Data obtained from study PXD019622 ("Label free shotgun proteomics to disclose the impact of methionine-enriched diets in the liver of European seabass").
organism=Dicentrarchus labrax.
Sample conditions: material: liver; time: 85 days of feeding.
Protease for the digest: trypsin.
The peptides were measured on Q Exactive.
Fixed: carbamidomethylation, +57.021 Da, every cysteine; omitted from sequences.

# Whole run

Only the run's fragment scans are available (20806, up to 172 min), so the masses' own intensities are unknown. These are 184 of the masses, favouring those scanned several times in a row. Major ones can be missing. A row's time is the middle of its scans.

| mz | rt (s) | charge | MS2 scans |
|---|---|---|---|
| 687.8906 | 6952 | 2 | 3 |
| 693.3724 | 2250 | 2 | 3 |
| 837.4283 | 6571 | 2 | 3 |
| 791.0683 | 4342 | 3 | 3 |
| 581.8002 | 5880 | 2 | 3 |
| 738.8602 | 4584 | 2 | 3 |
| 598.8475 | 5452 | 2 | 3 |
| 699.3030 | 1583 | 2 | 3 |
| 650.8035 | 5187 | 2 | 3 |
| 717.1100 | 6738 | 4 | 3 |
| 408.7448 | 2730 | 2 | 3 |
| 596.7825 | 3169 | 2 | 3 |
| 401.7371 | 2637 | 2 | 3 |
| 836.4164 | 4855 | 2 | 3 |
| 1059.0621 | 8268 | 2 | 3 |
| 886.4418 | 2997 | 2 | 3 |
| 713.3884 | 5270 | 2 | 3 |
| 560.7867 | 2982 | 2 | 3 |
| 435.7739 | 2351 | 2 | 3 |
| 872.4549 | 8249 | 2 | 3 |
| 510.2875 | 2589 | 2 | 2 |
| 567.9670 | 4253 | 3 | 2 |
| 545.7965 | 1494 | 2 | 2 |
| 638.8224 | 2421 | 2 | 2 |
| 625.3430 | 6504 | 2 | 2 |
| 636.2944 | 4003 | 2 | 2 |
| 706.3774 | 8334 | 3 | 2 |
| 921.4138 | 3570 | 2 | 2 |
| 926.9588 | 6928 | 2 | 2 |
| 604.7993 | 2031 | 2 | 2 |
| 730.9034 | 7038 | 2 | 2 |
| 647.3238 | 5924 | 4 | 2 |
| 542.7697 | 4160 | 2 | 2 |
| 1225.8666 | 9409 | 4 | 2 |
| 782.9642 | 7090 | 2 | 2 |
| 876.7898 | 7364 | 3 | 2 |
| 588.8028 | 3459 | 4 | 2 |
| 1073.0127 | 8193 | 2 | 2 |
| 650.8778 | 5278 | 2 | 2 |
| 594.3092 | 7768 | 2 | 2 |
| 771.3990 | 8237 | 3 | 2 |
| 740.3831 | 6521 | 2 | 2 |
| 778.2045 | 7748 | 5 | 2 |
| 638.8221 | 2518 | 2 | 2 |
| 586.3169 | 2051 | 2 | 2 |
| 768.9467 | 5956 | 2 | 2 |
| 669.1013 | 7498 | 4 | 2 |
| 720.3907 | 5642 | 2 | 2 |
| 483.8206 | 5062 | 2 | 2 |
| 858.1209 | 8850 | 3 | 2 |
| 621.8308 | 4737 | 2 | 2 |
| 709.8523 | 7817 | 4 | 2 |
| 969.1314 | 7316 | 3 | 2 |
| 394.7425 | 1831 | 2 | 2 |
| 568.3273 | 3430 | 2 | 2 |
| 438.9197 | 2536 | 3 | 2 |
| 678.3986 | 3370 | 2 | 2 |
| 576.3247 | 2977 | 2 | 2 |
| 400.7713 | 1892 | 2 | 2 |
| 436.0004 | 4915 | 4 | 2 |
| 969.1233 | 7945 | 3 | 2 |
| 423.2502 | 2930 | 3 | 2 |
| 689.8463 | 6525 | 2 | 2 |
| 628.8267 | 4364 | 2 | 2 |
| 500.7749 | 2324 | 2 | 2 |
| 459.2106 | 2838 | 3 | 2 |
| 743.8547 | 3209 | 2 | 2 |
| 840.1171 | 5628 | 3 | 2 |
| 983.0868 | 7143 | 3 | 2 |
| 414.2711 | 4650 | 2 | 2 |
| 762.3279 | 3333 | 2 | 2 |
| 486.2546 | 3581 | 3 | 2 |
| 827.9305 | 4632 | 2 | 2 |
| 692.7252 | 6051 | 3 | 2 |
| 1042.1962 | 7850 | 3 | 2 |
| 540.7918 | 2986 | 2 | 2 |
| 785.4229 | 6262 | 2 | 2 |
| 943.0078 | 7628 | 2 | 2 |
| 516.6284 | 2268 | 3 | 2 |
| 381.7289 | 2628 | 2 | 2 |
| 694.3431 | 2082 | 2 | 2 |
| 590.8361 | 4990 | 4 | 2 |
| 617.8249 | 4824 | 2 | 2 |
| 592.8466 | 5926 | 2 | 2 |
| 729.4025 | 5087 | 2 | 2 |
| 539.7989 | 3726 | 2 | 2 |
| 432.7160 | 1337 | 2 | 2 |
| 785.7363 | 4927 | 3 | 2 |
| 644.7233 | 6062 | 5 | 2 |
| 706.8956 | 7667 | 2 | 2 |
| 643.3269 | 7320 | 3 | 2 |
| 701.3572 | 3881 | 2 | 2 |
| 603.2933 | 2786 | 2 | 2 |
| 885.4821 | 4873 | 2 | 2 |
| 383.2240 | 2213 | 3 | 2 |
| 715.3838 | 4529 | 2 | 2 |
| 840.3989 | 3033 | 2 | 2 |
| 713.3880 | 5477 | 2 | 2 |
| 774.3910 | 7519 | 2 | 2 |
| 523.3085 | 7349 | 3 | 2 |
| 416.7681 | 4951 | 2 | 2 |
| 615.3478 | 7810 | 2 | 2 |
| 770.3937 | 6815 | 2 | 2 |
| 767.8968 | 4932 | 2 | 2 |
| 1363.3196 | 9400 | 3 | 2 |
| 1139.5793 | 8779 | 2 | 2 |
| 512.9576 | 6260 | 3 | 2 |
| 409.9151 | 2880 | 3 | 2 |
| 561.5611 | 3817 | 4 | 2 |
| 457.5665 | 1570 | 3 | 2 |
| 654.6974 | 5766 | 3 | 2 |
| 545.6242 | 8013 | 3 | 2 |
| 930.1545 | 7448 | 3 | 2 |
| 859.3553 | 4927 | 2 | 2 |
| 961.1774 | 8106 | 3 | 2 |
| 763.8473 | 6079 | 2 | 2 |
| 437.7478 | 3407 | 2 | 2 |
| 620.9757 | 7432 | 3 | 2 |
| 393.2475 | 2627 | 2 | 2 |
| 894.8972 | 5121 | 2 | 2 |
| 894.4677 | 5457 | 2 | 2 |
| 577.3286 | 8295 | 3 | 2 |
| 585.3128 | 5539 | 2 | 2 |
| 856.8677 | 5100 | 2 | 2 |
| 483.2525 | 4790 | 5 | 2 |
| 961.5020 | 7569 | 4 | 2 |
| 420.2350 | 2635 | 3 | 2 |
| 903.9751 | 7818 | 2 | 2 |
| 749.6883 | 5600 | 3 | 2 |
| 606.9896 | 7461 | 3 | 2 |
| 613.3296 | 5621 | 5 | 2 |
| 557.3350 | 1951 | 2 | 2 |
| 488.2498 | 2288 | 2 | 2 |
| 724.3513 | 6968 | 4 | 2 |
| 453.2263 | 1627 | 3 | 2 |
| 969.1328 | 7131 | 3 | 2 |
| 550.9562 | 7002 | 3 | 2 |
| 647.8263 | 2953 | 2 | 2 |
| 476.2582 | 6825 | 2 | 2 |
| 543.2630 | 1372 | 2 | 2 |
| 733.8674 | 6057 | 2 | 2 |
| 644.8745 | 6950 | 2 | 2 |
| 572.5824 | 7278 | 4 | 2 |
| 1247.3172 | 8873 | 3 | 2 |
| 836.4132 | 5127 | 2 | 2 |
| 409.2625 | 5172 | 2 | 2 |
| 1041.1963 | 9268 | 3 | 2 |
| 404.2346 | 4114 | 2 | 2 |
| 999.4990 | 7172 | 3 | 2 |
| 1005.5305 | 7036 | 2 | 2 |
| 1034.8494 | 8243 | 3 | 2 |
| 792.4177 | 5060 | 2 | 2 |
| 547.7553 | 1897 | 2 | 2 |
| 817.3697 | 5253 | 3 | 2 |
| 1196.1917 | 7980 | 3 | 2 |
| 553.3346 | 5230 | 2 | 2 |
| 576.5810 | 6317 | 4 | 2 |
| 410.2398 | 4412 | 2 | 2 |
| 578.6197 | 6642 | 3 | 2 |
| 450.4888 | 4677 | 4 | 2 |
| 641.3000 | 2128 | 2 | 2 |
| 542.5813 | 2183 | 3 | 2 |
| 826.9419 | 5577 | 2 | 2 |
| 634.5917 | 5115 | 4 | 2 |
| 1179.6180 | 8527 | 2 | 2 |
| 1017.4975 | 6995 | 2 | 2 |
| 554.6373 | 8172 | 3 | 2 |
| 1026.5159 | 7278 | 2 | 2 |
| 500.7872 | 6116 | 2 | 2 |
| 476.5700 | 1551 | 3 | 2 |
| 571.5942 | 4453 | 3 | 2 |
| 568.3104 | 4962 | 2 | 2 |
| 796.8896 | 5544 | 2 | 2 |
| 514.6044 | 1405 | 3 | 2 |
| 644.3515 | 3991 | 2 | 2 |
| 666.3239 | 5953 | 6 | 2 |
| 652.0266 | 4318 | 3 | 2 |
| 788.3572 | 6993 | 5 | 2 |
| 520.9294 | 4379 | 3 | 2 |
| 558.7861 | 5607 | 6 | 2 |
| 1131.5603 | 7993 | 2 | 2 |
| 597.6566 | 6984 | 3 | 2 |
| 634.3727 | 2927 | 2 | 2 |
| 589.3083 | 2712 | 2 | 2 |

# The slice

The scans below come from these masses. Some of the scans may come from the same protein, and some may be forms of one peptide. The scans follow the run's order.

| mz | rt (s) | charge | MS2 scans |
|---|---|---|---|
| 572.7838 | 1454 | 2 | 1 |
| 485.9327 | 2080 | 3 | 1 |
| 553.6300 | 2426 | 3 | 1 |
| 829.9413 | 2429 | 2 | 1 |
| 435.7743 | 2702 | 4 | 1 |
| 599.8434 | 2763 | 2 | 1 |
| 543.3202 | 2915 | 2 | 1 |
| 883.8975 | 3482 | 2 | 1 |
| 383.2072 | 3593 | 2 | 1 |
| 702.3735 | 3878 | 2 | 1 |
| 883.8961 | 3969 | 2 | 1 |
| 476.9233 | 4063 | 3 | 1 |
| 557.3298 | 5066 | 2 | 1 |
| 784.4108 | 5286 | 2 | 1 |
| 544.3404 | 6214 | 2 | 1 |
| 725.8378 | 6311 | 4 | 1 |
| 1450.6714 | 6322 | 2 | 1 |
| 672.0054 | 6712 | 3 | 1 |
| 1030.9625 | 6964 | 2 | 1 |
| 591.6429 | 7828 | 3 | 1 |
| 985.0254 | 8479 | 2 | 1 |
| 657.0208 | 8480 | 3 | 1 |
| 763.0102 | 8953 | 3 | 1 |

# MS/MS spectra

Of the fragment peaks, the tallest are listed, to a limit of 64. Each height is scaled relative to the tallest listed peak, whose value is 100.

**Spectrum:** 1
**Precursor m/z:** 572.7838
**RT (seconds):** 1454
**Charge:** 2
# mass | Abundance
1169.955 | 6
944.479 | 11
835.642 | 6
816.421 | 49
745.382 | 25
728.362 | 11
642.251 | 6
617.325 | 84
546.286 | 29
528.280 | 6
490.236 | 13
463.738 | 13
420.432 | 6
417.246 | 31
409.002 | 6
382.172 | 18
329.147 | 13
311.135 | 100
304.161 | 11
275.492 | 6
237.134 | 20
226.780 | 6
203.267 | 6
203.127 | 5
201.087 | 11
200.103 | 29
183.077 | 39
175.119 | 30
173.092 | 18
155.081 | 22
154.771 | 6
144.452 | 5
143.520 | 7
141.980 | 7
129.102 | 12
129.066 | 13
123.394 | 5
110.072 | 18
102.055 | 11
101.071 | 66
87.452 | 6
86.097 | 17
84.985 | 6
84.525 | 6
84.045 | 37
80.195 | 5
Top hit: EAQAQAELER
Confidence: confident
Labelled peaks:
175.12,y1
304.16,y2
417.25,y3
546.29,y4
617.33,y5
745.38,y6
816.42,y7
944.48,y8
201.09,b2
329.15,b3
528.28,y4-H2O
728.36,y6-NH3
463.74,y8-H2O²⁺
183.08,b2-H2O
311.14,b3-H2O
382.17,b4-H2O
102.06,a1
173.09,a2
200.10,int(AQ)
84.05,E-H2O immonium
86.10,L/I immonium
101.07,Q immonium

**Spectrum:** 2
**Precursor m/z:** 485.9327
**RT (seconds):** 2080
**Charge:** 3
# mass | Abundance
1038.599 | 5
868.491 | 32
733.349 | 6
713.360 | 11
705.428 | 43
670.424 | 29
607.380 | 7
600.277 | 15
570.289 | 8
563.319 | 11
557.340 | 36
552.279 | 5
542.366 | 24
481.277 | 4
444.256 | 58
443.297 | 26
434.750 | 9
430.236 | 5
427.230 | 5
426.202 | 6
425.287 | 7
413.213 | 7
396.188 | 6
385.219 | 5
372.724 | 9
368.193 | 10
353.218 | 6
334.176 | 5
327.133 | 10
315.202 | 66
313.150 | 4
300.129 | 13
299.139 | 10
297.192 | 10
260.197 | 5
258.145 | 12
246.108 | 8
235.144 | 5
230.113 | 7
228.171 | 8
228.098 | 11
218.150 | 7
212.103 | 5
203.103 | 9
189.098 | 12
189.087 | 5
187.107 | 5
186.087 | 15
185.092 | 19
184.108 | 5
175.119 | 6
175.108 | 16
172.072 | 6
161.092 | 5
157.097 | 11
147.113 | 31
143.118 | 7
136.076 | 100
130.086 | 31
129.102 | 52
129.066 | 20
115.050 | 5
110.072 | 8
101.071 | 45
Top hit: GATTSGLYYVKPAK
Confidence: confident
Labelled peaks:
147.11,y1
218.15,y2
315.20,y3
443.30,y4
542.37,y5
705.43,y6
353.22,y6²⁺
868.49,y7
434.75,y7²⁺
1038.60,y9
563.32,y10²⁺
129.07,b2
230.11,b3
129.10,y1-H2O
130.09,y1-NH3
297.19,y3-H2O
425.29,y4-H2O
212.10,b3-H2O
313.15,b4-H2O
570.29,b7-H2O
733.35,b8-H2O
101.07,a2
161.09,int(TS-CO)
175.11,int(TT-CO)
185.09,int(TT-H2O)
189.09,int(TS)
203.10,int(TT)
228.10,int(TSG-H2O)
228.17,int(VK)
246.11,int(TSG)
258.15,int(SGL)
299.14,int(YY-CO)
327.13,int(YY)
334.18,int(GLY)
426.20,int(YYV)
136.08,Y immonium

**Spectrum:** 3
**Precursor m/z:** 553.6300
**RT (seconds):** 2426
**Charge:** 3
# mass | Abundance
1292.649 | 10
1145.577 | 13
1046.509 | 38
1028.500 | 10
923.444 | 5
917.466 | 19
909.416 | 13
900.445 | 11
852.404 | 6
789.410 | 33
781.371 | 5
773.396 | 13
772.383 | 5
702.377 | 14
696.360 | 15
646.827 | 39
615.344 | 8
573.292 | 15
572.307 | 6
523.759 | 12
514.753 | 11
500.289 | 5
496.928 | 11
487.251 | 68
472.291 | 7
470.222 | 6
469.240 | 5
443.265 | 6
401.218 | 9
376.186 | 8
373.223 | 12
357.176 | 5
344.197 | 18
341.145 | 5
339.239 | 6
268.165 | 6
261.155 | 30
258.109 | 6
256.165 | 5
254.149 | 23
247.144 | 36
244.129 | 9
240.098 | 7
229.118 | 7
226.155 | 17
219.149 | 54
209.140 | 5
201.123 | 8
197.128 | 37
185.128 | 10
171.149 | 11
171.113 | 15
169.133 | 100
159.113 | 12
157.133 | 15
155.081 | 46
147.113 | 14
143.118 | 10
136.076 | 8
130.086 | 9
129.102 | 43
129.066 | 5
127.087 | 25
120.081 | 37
Top hit: IGPVFVEQSSKPENK
Confidence: confident
Labelled peaks:
147.11,y1
261.16,y2
487.25,y4
244.13,y4²⁺
615.34,y5
702.38,y6
789.41,y7
917.47,y8
1046.51,y9
523.76,y9²⁺
1145.58,y10
573.29,y10²⁺
1292.65,y11
646.83,y11²⁺
696.36,y12²⁺
496.93,y13³⁺
773.40,y14²⁺
171.11,b2
268.17,b3
129.10,y1-H2O
130.09,y1-NH3
469.24,y4-H2O
470.22,y4-NH3
772.38,y7-NH3
900.45,y8-NH3
1028.50,y9-H2O
514.75,y9-H2O²⁺
143.12,a2
127.09,int(GP-CO)
155.08,int(GP)
169.13,int(PV-CO)
197.13,int(PV)
201.12,int(VE-CO)
219.15,int(VF-CO)
226.16,int(KP)
229.12,int(VE)
240.10,int(EQ-H2O)
247.14,int(VF)
254.15,int(GPV)
258.11,int(EQ)
341.15,int(PEN)
344.20,int(PVF)
357.18,int(VEQ)
376.19,int(FVE)
401.22,int(GPVF)
443.27,int(PVFV)
572.31,int(PVFVE)
120.08,F immonium

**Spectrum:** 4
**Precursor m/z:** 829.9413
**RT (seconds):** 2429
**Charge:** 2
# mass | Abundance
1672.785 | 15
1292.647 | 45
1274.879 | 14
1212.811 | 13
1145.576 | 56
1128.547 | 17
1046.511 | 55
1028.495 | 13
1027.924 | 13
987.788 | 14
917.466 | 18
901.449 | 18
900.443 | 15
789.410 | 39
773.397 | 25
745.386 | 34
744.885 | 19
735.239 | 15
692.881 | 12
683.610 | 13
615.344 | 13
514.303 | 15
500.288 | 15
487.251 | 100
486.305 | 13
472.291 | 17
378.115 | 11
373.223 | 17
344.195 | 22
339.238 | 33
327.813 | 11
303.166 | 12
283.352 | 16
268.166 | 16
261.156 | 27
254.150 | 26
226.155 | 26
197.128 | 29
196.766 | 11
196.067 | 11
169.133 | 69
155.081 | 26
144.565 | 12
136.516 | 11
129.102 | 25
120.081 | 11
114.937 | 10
The same neutral mass as scan 3, at another charge and at about the same time. Recurring here: that scan's y4, y5, y7, y8, y9, y10, y11 and y14²⁺.
Top hit: IGPVFVEQSSKPENK
Confidence: confident
Labelled peaks:
261.16,y2
487.25,y4
615.34,y5
789.41,y7
917.47,y8
1046.51,y9
1145.58,y10
1292.65,y11
744.89,y13²⁺
773.40,y14²⁺
268.17,b3
514.30,b5
129.10,y1-H2O
900.44,y8-NH3
1028.50,y9-H2O
1128.55,y10-NH3
486.31,a5
155.08,int(GP)
169.13,int(PV-CO)
197.13,int(PV)
226.16,int(KP)
254.15,int(GPV)
303.17,int(SSK)
344.20,int(PVF)
120.08,F immonium
745.39,y13²⁺ isotope

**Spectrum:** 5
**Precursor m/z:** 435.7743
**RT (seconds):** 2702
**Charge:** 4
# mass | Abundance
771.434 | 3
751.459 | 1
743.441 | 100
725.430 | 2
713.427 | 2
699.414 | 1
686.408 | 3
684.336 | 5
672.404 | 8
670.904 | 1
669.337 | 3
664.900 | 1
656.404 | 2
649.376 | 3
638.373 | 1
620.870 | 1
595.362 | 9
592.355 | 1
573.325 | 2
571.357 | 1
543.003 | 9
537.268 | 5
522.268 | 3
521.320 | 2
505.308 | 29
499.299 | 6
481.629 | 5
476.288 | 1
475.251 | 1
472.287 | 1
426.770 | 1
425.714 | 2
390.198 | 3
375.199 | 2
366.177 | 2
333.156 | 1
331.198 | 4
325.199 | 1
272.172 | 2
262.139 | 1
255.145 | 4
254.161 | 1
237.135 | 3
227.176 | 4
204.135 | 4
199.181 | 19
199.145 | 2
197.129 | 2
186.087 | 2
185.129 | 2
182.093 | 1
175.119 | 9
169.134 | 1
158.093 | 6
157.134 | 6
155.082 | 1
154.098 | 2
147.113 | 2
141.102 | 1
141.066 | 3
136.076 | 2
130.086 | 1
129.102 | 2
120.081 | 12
Top hit: LIAPRPVAGPLRPQVR
Confidence: probable
Labelled peaks:
175.12,y1
499.30,y4
595.36,y11²⁺
481.63,y13³⁺
505.31,y14³⁺
543.00,y15³⁺
227.18,b2
158.09,y1-NH3
638.37,y5-NH3
751.46,y6-NH3
664.90,y12-NH3²⁺
713.43,y13-NH3²⁺
199.18,a2
325.20,int(APR)
521.32,int(PRPVA)
592.36,int(PLRPQ)

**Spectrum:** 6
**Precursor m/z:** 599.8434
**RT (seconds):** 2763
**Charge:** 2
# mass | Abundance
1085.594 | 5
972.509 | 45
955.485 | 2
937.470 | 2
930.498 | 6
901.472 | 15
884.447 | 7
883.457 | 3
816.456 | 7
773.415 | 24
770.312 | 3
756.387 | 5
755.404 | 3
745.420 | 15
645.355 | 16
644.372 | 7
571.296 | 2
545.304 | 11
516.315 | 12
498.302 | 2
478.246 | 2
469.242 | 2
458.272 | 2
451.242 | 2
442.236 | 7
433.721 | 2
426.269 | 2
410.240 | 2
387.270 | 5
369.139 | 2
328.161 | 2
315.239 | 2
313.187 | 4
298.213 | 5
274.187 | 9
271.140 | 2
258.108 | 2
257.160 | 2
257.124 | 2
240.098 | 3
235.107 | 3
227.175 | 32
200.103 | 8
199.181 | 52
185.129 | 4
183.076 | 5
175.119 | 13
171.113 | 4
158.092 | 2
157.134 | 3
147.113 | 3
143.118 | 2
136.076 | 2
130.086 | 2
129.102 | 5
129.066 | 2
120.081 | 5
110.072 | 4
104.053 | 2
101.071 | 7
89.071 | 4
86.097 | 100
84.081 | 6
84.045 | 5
Top hit: ILAQQEEIVR
Confidence: confident
Labelled peaks:
175.12,y1
274.19,y2
387.27,y3
516.32,y4
645.36,y5
773.42,y6
901.47,y7
451.24,y7²⁺
972.51,y8
1085.59,y9
227.18,b2
298.21,b3
426.27,b4
158.09,y1-NH3
257.16,y2-NH3
498.30,y4-H2O
755.40,y6-H2O
756.39,y6-NH3
883.46,y7-H2O
884.45,y7-NH3
442.24,y7-H2O²⁺
955.49,y8-NH3
478.25,y8-NH3²⁺
199.18,a2
157.13,int(LA-CO)
185.13,int(LA)
200.10,int(AQ)
240.10,int(QE-H2O)
257.12,int(QQ)
258.11,int(QE)
313.19,int(LAQ)
328.16,int(AQQ)
84.05,E-H2O immonium
86.10,L/I immonium
101.07,Q immonium

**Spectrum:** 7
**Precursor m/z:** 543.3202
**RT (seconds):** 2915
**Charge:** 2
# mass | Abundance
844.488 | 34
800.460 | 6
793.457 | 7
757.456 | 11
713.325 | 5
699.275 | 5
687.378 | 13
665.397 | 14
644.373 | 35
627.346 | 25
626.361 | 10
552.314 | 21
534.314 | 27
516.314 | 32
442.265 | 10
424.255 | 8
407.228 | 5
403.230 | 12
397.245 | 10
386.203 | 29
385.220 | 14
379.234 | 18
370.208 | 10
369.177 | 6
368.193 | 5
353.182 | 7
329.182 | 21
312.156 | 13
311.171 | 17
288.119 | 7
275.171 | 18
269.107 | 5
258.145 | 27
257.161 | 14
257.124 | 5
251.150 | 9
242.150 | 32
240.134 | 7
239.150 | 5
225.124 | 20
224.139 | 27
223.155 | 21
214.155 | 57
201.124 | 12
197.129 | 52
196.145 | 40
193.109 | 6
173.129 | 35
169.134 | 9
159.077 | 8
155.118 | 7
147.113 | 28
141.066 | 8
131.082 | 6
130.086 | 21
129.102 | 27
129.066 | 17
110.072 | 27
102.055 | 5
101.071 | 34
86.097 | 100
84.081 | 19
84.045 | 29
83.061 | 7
Top hit: QLSIQLQQK
Confidence: confident
Labelled peaks:
147.11,y1
275.17,y2
403.23,y3
516.31,y4
644.37,y5
757.46,y6
379.23,y6²⁺
844.49,y7
242.15,b2
329.18,b3
442.27,b4
129.10,y1-H2O
130.09,y1-NH3
257.16,y2-H2O
258.15,y2-NH3
385.22,y3-H2O
386.20,y3-NH3
627.35,y5-NH3
224.14,b2-H2O
225.12,b2-NH3
311.17,b3-H2O
312.16,b3-NH3
424.26,b4-H2O
552.31,b5-H2O
665.40,b6-H2O
793.46,b7-H2O
101.07,a1
214.16,a2
534.31,prec-H2O²⁺
173.13,int(LS-CO)
201.12,int(LS)
257.12,int(QQ)
370.21,int(QLQ)
84.05,Q-NH3 immonium
84.08,K-NH3 immonium
86.10,L/I immonium

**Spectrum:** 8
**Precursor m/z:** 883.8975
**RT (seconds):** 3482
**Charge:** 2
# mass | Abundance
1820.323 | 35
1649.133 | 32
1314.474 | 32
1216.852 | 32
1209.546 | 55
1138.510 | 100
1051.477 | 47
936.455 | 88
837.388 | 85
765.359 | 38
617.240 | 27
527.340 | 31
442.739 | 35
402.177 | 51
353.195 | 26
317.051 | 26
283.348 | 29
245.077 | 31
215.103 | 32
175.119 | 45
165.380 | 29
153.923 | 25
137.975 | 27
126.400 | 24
Top hit: VDVDEASDVSSSCQIR
Confidence: probable
Labelled peaks:
175.12,y1
837.39,y7
936.46,y8
1051.48,y9
1138.51,y10
1209.55,y11
215.10,b2
245.08,int(DE)
402.18,int(CQI)

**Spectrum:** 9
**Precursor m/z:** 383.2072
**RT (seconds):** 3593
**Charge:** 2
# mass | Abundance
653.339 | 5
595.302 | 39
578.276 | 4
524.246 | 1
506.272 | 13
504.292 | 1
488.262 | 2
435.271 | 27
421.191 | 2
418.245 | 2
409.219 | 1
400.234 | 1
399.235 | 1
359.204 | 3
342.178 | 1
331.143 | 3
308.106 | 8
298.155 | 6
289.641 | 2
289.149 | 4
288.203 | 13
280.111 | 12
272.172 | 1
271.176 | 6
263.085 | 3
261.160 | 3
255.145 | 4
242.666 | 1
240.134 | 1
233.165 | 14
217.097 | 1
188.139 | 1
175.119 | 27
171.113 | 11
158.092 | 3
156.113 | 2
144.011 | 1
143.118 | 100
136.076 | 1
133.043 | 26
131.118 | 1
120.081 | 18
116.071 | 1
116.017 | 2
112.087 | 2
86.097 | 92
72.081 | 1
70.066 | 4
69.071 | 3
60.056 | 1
Top hit: none found

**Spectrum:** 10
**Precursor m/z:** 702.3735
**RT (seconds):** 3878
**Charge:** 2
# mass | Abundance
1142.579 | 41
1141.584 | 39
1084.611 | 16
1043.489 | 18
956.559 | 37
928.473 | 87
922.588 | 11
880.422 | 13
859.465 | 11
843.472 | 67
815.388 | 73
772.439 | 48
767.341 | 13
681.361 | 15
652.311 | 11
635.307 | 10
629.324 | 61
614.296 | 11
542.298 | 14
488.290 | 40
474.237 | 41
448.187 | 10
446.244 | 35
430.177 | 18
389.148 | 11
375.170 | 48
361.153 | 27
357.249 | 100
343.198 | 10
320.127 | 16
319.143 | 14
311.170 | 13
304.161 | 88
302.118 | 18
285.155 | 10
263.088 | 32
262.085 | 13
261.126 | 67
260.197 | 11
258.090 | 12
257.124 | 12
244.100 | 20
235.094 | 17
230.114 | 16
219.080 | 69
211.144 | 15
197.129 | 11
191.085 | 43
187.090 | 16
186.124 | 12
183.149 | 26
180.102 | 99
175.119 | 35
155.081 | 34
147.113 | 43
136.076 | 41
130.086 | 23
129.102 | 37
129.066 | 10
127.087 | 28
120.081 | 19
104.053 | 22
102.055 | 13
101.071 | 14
Top hit: M(ox)ATQLAGQVMPIK
Confidence: confident
Labelled peaks:
147.11,y1
260.20,y2
357.25,y3
488.29,y4
772.44,y7
843.47,y8
956.56,y9
1084.61,y10
219.08,b2
320.13,b3
448.19,b4
129.10,y1-H2O
130.09,y1-NH3
155.08,b2-CH4SO
302.12,b3-H2O
430.18,b4-H2O
614.30,b6-H2O
191.09,a2
257.12,int(AGQ)
285.16,int(GQV)
343.20,int(TQL)
101.07,Q immonium
104.05,M immonium
Looks chimeric with: IM(ox)NVIGEPIDER/2 at m/z 701.36, with y1 175.12, b2 261.13, y2 304.16, b3 375.17, b4 474.24, y5 629.32, y7 815.39, y8 928.47, y10 1141.58

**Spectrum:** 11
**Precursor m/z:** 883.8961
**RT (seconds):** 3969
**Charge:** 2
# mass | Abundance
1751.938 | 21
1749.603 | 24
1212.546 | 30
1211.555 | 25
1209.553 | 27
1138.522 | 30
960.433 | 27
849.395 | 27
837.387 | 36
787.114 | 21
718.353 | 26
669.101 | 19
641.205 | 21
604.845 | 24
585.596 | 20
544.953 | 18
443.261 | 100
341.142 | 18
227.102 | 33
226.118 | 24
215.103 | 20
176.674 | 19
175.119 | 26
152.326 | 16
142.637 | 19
Same precursor as scan 8, but 8 min later. Shared peaks include that scan's b2, y1, y7, y10 and y11.
Top hit: VDVDEASDVSSSCQIR
Confidence: probable
Labelled peaks:
175.12,y1
837.39,y7
1138.52,y10
1209.55,y11
215.10,b2

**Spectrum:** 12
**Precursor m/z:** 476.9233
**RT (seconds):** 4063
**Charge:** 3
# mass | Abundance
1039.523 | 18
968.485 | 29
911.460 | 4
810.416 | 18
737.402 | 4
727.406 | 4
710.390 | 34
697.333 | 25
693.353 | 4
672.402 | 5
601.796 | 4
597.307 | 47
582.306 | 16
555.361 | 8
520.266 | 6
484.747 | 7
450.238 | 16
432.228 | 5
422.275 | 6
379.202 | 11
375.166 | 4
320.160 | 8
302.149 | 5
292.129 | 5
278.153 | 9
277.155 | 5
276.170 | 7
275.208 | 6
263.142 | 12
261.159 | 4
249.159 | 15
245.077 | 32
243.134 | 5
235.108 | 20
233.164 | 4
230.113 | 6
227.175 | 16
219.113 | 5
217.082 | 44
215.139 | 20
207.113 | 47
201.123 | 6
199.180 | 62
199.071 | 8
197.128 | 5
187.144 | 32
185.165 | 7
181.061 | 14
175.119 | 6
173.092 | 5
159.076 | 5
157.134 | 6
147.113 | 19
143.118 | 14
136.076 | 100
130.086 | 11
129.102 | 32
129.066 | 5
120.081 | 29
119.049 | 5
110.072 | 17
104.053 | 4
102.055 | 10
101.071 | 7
Top hit: LLYAGTIDCFKK
Confidence: confident
Labelled peaks:
147.11,y1
275.21,y2
422.28,y3
582.31,y4
697.33,y5
810.42,y6
911.46,y7
968.49,y8
484.75,y8²⁺
1039.52,y9
520.27,y9²⁺
601.80,y10²⁺
227.18,b2
129.10,y1-H2O
130.09,y1-NH3
199.18,a2
230.11,int(AGT)
292.13,int(YAG)
120.08,F immonium
136.08,Y immonium

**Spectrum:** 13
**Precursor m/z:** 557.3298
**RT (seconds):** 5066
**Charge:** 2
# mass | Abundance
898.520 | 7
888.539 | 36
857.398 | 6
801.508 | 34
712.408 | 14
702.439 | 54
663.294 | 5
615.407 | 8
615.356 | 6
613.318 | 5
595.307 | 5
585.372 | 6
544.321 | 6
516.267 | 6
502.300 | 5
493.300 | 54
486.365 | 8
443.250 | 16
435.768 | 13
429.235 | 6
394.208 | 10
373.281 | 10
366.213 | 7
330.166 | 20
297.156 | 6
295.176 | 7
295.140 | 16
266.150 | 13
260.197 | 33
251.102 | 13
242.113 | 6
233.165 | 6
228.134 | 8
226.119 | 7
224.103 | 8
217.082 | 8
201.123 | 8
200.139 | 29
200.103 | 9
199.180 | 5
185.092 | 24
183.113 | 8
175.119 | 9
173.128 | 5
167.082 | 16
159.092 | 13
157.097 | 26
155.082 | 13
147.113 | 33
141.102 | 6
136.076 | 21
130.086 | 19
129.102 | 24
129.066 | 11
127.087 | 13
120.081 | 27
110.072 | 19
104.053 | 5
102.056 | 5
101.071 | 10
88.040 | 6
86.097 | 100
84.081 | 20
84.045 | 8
Top hit: AGPSVSELILK
Confidence: confident
Labelled peaks:
147.11,y1
260.20,y2
373.28,y3
486.37,y4
615.41,y5
702.44,y6
801.51,y7
888.54,y8
493.30,y9²⁺
129.07,b2
226.12,b3
129.10,y1-H2O
130.09,y1-NH3
435.77,y8-H2O²⁺
295.14,b4-H2O
394.21,b5-H2O
101.07,a2
127.09,int(GP-CO)
155.08,int(GP)
157.10,int(PS-CO)
167.08,int(PS-H2O)
185.09,int(PS)
217.08,int(SE)
224.10,int(GPS-H2O)
242.11,int(GPS)
330.17,int(SEL)
429.24,int(VSEL)
443.25,int(SELI)
613.32,int(PSVSEL)
84.05,E-H2O immonium
84.08,K-NH3 immonium
86.10,L/I immonium
102.06,E immonium

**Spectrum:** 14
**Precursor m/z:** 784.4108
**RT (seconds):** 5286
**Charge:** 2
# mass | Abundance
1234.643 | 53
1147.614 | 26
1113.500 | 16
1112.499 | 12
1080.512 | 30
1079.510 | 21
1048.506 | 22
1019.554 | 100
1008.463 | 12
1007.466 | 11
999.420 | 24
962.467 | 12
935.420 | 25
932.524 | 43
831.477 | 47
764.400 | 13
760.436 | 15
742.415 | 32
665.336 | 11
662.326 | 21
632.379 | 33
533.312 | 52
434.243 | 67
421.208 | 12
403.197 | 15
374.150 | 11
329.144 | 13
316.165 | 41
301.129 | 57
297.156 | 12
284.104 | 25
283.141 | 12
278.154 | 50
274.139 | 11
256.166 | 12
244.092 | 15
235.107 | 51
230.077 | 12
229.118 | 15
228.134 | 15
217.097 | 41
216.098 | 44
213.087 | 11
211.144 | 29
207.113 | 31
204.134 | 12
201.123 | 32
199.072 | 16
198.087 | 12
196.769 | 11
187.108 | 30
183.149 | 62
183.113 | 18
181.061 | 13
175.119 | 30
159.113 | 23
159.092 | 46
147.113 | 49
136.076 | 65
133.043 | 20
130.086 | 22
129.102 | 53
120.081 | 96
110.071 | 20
Top hit: FSVSQSTAQVVGVMK
Confidence: confident
Labelled peaks:
147.11,y1
278.15,y2
434.24,y4
533.31,y5
632.38,y6
760.44,y7
831.48,y8
932.52,y9
1019.55,y10
1147.61,y11
1234.64,y12
235.11,b2
421.21,b4
129.10,y1-H2O
130.09,y1-NH3
217.10,b2-H2O
316.17,b3-H2O
403.20,b4-H2O
207.11,a2
159.11,int(SV-CO)
187.11,int(SV)
198.09,int(SQ-H2O)
216.10,int(SQ)
228.13,int(QV)
256.17,int(VVG)
274.14,int(SVS)
120.08,F immonium

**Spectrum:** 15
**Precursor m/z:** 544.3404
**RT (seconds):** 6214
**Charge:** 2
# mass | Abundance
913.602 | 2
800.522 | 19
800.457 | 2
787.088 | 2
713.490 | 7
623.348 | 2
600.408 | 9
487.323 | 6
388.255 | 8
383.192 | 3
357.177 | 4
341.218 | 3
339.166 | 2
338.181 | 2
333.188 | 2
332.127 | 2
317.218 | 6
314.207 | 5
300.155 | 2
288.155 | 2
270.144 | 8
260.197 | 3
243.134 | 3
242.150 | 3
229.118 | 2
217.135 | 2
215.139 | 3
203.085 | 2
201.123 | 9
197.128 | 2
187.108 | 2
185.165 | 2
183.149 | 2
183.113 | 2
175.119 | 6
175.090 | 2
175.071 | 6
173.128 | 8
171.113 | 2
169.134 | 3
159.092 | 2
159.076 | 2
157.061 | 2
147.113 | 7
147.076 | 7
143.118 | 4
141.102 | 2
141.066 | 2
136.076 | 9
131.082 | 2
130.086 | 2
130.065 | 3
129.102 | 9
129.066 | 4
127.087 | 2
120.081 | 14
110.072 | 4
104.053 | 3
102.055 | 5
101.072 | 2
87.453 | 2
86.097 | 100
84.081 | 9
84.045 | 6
Top hit: TVSVTINLIK
Confidence: possible
Close rivals: TVVSTINLIK (unlikely)
Labelled peaks for the leading candidate:
147.11,y1
260.20,y2
487.32,y4
600.41,y5
800.52,y7
201.12,b2
288.16,b3
129.10,y1-H2O
130.09,y1-NH3
183.11,b2-H2O
270.14,b3-H2O
173.13,a2
187.11,int(VS)
197.13,int(TI-H2O)
215.14,int(TI)
314.21,int(VTI)
341.22,int(INL)
84.08,K-NH3 immonium
86.10,L/I immonium

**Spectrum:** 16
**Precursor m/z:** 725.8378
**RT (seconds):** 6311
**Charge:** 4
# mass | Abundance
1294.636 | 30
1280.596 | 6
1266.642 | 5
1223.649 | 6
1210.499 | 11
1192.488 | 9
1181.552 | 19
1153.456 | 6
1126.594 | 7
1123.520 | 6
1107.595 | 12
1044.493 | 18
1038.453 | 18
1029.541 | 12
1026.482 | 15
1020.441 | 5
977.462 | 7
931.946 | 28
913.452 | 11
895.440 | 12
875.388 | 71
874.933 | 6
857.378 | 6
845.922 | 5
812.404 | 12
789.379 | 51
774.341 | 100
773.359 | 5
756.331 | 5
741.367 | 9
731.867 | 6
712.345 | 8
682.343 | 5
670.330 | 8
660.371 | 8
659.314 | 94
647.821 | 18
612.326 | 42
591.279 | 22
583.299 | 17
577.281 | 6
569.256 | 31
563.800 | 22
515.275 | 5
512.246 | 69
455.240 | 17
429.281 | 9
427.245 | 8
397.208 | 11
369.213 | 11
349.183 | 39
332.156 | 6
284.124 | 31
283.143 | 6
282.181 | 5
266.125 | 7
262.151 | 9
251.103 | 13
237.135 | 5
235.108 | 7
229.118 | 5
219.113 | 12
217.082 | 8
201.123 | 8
Top hit: AFVHQSAATMHLPADIGDYTDFYSSR
Confidence: confident
Labelled peaks:
262.15,y2
349.18,y3
512.25,y4
659.31,y5
774.34,y6
875.39,y7
1038.45,y8
1210.50,y10
219.11,b2
455.24,b4
583.30,b5
670.33,b6
741.37,b7
812.40,b8
913.45,b9
1044.49,b10
1181.55,b11
591.28,b11²⁺
1294.64,b12
647.82,b12²⁺
731.87,b14²⁺
789.38,b15²⁺
845.92,b16²⁺
931.95,b18²⁺
332.16,y3-NH3
756.33,y6-H2O
857.38,y7-H2O
1020.44,y8-H2O
1192.49,y10-H2O
895.44,b9-H2O
1026.48,b10-H2O
427.25,a4
1266.64,a12
201.12,int(DI-CO)
217.08,int(TD)
229.12,int(DI)
237.14,int(VH)
251.10,int(YS)
266.13,int(HQ)
282.18,int(LPA)
284.12,int(PAD)
397.21,int(LPAD)
569.26,int(PADIGD)

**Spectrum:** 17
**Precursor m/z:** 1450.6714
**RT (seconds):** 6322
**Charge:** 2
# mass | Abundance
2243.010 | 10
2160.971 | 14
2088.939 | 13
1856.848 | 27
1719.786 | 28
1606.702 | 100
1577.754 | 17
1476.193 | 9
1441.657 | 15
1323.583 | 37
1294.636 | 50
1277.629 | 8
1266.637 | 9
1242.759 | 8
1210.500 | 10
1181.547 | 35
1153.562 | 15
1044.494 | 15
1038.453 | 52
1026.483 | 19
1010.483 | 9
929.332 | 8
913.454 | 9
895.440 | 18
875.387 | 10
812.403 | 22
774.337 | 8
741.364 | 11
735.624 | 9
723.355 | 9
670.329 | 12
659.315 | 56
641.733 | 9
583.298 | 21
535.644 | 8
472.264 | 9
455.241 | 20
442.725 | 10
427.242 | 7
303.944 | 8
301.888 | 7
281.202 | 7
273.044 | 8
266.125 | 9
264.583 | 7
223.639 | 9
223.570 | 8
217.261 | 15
Same neutral mass as scan 16, in a different charge state and at about the same time. Shared peaks include that scan's b10, b11, b12, y5, y6, y7, y8 and y10.
Top hit: AFVHQSAATMHLPADIGDYTDFYSSR
Confidence: confident
Labelled peaks:
659.32,y5
774.34,y6
875.39,y7
1038.45,y8
1210.50,y10
1323.58,y11
1606.70,y14
1719.79,y15
1856.85,y16
2088.94,y18
455.24,b4
583.30,b5
670.33,b6
741.36,b7
812.40,b8
913.45,b9
1044.49,b10
1181.55,b11
1294.64,b12
1577.75,b15
723.36,b7-H2O
895.44,b9-H2O
1026.48,b10-H2O
427.24,a4
1153.56,a11
1266.64,a12
1441.66,prec-H2O²⁺
266.13,int(HQ)

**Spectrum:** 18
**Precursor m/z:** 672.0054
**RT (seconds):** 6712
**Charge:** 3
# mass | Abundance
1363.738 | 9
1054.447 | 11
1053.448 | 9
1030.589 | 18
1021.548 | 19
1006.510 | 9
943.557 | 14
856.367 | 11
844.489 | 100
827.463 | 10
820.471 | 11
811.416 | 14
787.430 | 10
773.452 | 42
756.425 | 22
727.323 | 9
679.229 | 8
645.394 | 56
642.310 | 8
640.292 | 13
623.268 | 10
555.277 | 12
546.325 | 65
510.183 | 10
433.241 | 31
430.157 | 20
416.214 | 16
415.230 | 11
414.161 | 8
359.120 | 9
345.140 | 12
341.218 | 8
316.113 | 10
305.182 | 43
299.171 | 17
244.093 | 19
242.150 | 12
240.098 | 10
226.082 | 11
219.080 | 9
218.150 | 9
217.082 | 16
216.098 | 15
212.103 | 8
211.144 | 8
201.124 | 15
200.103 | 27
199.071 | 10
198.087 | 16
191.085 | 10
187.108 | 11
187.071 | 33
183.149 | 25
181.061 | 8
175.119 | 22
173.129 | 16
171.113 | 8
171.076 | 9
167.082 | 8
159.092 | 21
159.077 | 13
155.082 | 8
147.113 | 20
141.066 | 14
Top hit: no reliable match

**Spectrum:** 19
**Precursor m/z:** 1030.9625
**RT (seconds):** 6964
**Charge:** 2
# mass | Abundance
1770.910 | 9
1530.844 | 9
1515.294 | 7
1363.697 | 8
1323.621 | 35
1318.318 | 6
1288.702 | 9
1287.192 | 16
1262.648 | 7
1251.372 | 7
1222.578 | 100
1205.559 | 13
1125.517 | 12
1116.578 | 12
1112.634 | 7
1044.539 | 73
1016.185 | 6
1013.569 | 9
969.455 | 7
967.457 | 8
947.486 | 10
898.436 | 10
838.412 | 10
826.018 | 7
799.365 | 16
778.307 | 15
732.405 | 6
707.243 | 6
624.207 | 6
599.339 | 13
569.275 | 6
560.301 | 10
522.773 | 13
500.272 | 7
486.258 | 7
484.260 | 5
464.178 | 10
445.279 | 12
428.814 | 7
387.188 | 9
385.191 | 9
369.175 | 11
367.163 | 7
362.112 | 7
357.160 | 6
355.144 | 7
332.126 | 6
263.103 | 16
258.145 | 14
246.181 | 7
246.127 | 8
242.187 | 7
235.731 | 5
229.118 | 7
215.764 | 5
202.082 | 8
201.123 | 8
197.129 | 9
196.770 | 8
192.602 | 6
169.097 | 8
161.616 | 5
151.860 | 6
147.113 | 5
Top hit: FDSNCITPGTEFMDNLAK with an M+1 precursor
Confidence: probable
Labelled peaks:
147.11,y1
445.28,y4
560.30,y5
838.41,y7
967.46,y8
1125.52,y10
1222.58,y11
1323.62,y12
263.10,b2
464.18,b4
624.21,b5
201.12,y2-NH3
1205.56,y11-NH3
332.13,b3-H2O
362.11,int(SNC)

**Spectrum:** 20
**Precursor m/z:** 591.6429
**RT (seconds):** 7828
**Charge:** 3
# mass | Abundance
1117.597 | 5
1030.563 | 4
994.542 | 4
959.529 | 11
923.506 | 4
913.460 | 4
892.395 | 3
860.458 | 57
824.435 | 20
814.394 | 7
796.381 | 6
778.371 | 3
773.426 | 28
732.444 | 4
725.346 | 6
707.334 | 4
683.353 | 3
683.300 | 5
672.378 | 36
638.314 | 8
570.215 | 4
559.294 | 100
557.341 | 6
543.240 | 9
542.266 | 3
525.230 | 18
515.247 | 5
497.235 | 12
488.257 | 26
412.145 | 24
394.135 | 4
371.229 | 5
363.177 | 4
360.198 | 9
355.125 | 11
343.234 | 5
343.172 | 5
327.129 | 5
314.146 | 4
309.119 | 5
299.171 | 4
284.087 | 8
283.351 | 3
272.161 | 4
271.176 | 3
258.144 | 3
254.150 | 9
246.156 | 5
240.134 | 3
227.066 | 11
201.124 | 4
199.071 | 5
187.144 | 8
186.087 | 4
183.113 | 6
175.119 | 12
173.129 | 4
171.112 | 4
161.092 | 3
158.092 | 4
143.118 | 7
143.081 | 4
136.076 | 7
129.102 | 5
Top hit: EDGAGILSAVSTIAQNAR
Confidence: confident
Labelled peaks:
175.12,y1
246.16,y2
360.20,y3
488.26,y4
559.29,y5
672.38,y6
773.43,y7
860.46,y8
959.53,y9
1030.56,y10
1117.60,y11
543.24,b6
814.39,b9
913.46,b10
158.09,y1-NH3
343.17,y3-NH3
542.27,y5-NH3
227.07,b2-H2O
284.09,b3-H2O
355.13,b4-H2O
412.15,b5-H2O
525.23,b6-H2O
638.31,b7-H2O
725.35,b8-H2O
796.38,b9-H2O
515.25,a6
143.12,int(GI-CO)
171.11,int(GI)
173.13,int(LS-CO)
183.11,int(LS-H2O)
186.09,int(NA)
201.12,int(LS)
240.13,int(SAV-H2O)
254.15,int(LSA-H2O)
258.14,int(SAV)
272.16,int(LSA)
299.17,int(GAGI)
314.15,int(AQN)
371.23,int(GILS)

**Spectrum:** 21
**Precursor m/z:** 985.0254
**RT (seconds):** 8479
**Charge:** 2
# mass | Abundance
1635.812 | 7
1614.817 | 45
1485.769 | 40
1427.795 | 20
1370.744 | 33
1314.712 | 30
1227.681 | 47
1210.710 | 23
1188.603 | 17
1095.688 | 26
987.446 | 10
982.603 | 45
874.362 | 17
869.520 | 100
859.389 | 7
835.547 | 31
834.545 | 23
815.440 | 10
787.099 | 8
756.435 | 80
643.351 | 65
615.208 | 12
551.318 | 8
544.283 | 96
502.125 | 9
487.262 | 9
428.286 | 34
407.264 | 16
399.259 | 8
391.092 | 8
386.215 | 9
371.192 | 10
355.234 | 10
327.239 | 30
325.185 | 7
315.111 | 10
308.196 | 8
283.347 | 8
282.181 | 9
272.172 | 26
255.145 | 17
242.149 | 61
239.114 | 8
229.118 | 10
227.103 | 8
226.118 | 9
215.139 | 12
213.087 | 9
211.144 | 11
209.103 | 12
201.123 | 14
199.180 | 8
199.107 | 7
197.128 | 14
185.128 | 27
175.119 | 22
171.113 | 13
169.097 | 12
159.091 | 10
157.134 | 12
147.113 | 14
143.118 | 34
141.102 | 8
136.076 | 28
Top hit: IAGIEDCDLLLLVGTNPR
Confidence: confident
Labelled peaks:
175.12,y1
272.17,y2
386.22,y3
487.26,y4
544.28,y5
643.35,y6
756.44,y7
869.52,y8
982.60,y9
1095.69,y10
1210.71,y11
1370.74,y12
1485.77,y13
1614.82,y14
185.13,b2
242.15,b3
355.23,b4
874.36,b8
987.45,b9
255.15,y2-NH3
157.13,a2
327.24,a4
143.12,int(GI-CO)
171.11,int(GI)
201.12,int(DL-CO)
229.12,int(DL)
371.19,int(AGIE)
391.09,int(DCD)

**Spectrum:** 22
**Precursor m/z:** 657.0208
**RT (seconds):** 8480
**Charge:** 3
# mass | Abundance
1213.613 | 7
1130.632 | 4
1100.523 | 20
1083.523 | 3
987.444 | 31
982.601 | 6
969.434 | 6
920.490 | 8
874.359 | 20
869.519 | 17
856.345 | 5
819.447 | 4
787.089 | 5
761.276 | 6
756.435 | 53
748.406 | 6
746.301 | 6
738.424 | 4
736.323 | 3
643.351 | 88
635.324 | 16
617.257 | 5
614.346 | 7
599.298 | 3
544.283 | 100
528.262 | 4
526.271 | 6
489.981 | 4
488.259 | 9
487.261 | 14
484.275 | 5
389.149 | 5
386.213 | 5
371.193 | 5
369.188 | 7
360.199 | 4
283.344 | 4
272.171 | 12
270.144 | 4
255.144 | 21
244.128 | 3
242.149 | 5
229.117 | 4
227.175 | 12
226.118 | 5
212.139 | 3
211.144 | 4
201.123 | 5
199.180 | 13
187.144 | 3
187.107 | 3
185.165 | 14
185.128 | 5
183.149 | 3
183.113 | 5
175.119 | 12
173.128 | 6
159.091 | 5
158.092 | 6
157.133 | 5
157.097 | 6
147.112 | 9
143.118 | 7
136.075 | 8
The same neutral mass as scan 21, at another charge and at about the same time. Shared peaks include that scan's y2, y3, y4, y5, y6, y7, y8 and y9.
Top hit: IAGIEDCDLLLLVGTNPR
Confidence: confident
Labelled peaks:
175.12,y1
272.17,y2
386.21,y3
487.26,y4
544.28,y5
643.35,y6
756.44,y7
869.52,y8
982.60,y9
185.13,b2
242.15,b3
484.28,b5
599.30,b6
874.36,b8
987.44,b9
1100.52,b10
1213.61,b11
158.09,y1-NH3
255.14,y2-NH3
369.19,y3-NH3
526.27,y5-H2O
738.42,y7-H2O
856.35,b8-H2O
969.43,b9-H2O
157.13,a2
157.10,int(VG)
199.18,int(LL-CO)
201.12,int(DL-CO)
227.18,int(LL)
229.12,int(DL)
371.19,int(AGIE)
389.15,int(CDL)

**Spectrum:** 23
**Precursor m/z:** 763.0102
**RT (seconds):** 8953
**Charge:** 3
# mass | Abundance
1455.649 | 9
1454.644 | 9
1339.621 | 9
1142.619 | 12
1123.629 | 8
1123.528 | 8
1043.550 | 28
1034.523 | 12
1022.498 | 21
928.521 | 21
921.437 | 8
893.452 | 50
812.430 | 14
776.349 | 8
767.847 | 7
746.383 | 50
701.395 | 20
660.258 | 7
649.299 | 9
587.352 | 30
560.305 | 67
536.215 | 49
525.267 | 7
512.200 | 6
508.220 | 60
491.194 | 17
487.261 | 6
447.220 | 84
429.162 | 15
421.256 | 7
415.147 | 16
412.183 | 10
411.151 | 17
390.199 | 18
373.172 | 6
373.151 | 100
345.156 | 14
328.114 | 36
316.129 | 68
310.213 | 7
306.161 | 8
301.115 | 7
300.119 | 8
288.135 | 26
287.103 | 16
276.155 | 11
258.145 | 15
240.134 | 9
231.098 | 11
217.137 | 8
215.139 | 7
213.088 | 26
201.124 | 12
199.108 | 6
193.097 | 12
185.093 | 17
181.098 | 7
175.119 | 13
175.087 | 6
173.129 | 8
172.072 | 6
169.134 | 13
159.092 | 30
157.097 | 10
Top hit: (pyro)-QGFGYLSPDDTTEFWLGNEK
Confidence: confident
Labelled peaks:
276.16,y2
390.20,y3
447.22,y4
560.31,y5
746.38,y6
893.45,y7
1022.50,y8
1339.62,y11
1454.64,y12
776.35,y13²⁺
316.13,b3
373.15,b4
536.22,b5
649.30,b6
258.15,y2-H2O
373.17,y3-NH3
288.14,a3
345.16,a4
508.22,a5
157.10,int(SP-CO)
172.07,int(GN)
173.13,int(LS-CO)
185.09,int(SP)
201.12,int(LS)
213.09,int(PD)
231.10,int(TE)
300.12,int(SPD)
301.12,int(GNE)
328.11,int(PDD)
415.15,int(SPDD)
429.16,int(PDDT)
159.09,W immonium
1455.65,y12 isotope

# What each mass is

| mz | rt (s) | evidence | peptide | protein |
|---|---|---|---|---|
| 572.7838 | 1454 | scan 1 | EAQAQAELER | si:ch211-14a17.10 |
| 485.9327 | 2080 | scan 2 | GATTSGLYYVKPAK | Fibrinogen gamma chain (A0A8C4IIX8) |
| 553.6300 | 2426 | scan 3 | IGPVFVEQSSKPENK | Thioredoxin (A0A8C4ED52) |
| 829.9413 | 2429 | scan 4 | IGPVFVEQSSKPENK | Thioredoxin (A0A8C4ED52) |
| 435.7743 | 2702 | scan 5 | LIAPRPVAGPLRPQVR | rpl13 |
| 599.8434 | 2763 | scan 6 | ILAQQEEIVR | si:ch211-14a17.10 |
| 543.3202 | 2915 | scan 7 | QLSIQLQQK | Fibrinogen gamma chain (A0A8C4IIX8) |
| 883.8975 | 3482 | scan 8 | VDVDEASDVSSSCQIR | Thioredoxin (A0A8C4ED52) |
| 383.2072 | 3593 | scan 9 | unassigned | - |
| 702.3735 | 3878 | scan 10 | M(ox)ATQLAGQVMPIK | rpl13 |
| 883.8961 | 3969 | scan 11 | VDVDEASDVSSSCQIR | Thioredoxin (A0A8C4ED52) |
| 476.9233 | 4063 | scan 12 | LLYAGTIDCFKK | Mitochondrial carnitine/acylcarnitine carrier protein (A0A8C4ERX5) |
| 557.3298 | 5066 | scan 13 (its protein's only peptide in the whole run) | AGPSVSELILK | Histone H1 (A0A8P4GA94) (rests on one peptide) |
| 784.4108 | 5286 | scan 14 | FSVSQSTAQVVGVMK | CAPZA1 |
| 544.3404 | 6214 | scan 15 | TVSVTINLIK (uncertain) | - |
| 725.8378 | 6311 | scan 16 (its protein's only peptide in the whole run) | AFVHQSAATMHLPADIGDYTDFYSSR | fah (rests on one peptide) |
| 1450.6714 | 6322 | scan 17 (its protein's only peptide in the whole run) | AFVHQSAATMHLPADIGDYTDFYSSR | fah (rests on one peptide) |
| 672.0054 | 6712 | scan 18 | unassigned | - |
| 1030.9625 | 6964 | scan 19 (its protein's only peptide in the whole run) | FDSNCITPGTEFMDNLAK with an M+1 precursor | xrn2 (rests on one peptide) |
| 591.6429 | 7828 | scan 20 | EDGAGILSAVSTIAQNAR | NADH-ubiquinone oxidoreductase 75 kDa subunit, mitochondrial (A0A8C4P134) |
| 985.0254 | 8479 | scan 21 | IAGIEDCDLLLLVGTNPR | NADH-ubiquinone oxidoreductase 75 kDa subunit, mitochondrial (A0A8C4P134) |
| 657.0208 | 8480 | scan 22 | IAGIEDCDLLLLVGTNPR | NADH-ubiquinone oxidoreductase 75 kDa subunit, mitochondrial (A0A8C4P134) |
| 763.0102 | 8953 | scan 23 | (pyro)-QGFGYLSPDDTTEFWLGNEK | Fibrinogen gamma chain (A0A8C4IIX8) |

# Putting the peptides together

- Scans 1 and 6: 2 peptides of B30.2/SPRY domain-containing protein (si:ch211-14a17.10, A0A8P4GA14). These scans cover residues 1132-1141 and 1147-1156 of its 1580 residues.
- Scans 2, 7 and 23: 3 peptides of Fibrinogen gamma chain (A0A8C4IIX8). These scans cover residues 146-154, 180-193 and 233-252 of its 431 residues.
- Scans 3, 4, 8 and 11: 2 peptides of Thioredoxin (LOC127379178, A0A8C4ED52). These scans cover residues 38-52 and 59-74 of its 108 residues.
- Scans 5 and 10: 2 peptides of 60S ribosomal protein L13 (rpl13, A0A8C4HSP9). These scans cover residues 45-60 and 146-158 of its 211 residues.
- Scans 20, 21 and 22: 2 peptides of NADH-ubiquinone oxidoreductase 75 kDa subunit, mitochondrial (A0A8C4P134). These scans cover residues 408-425 and 501-518 of its 745 residues.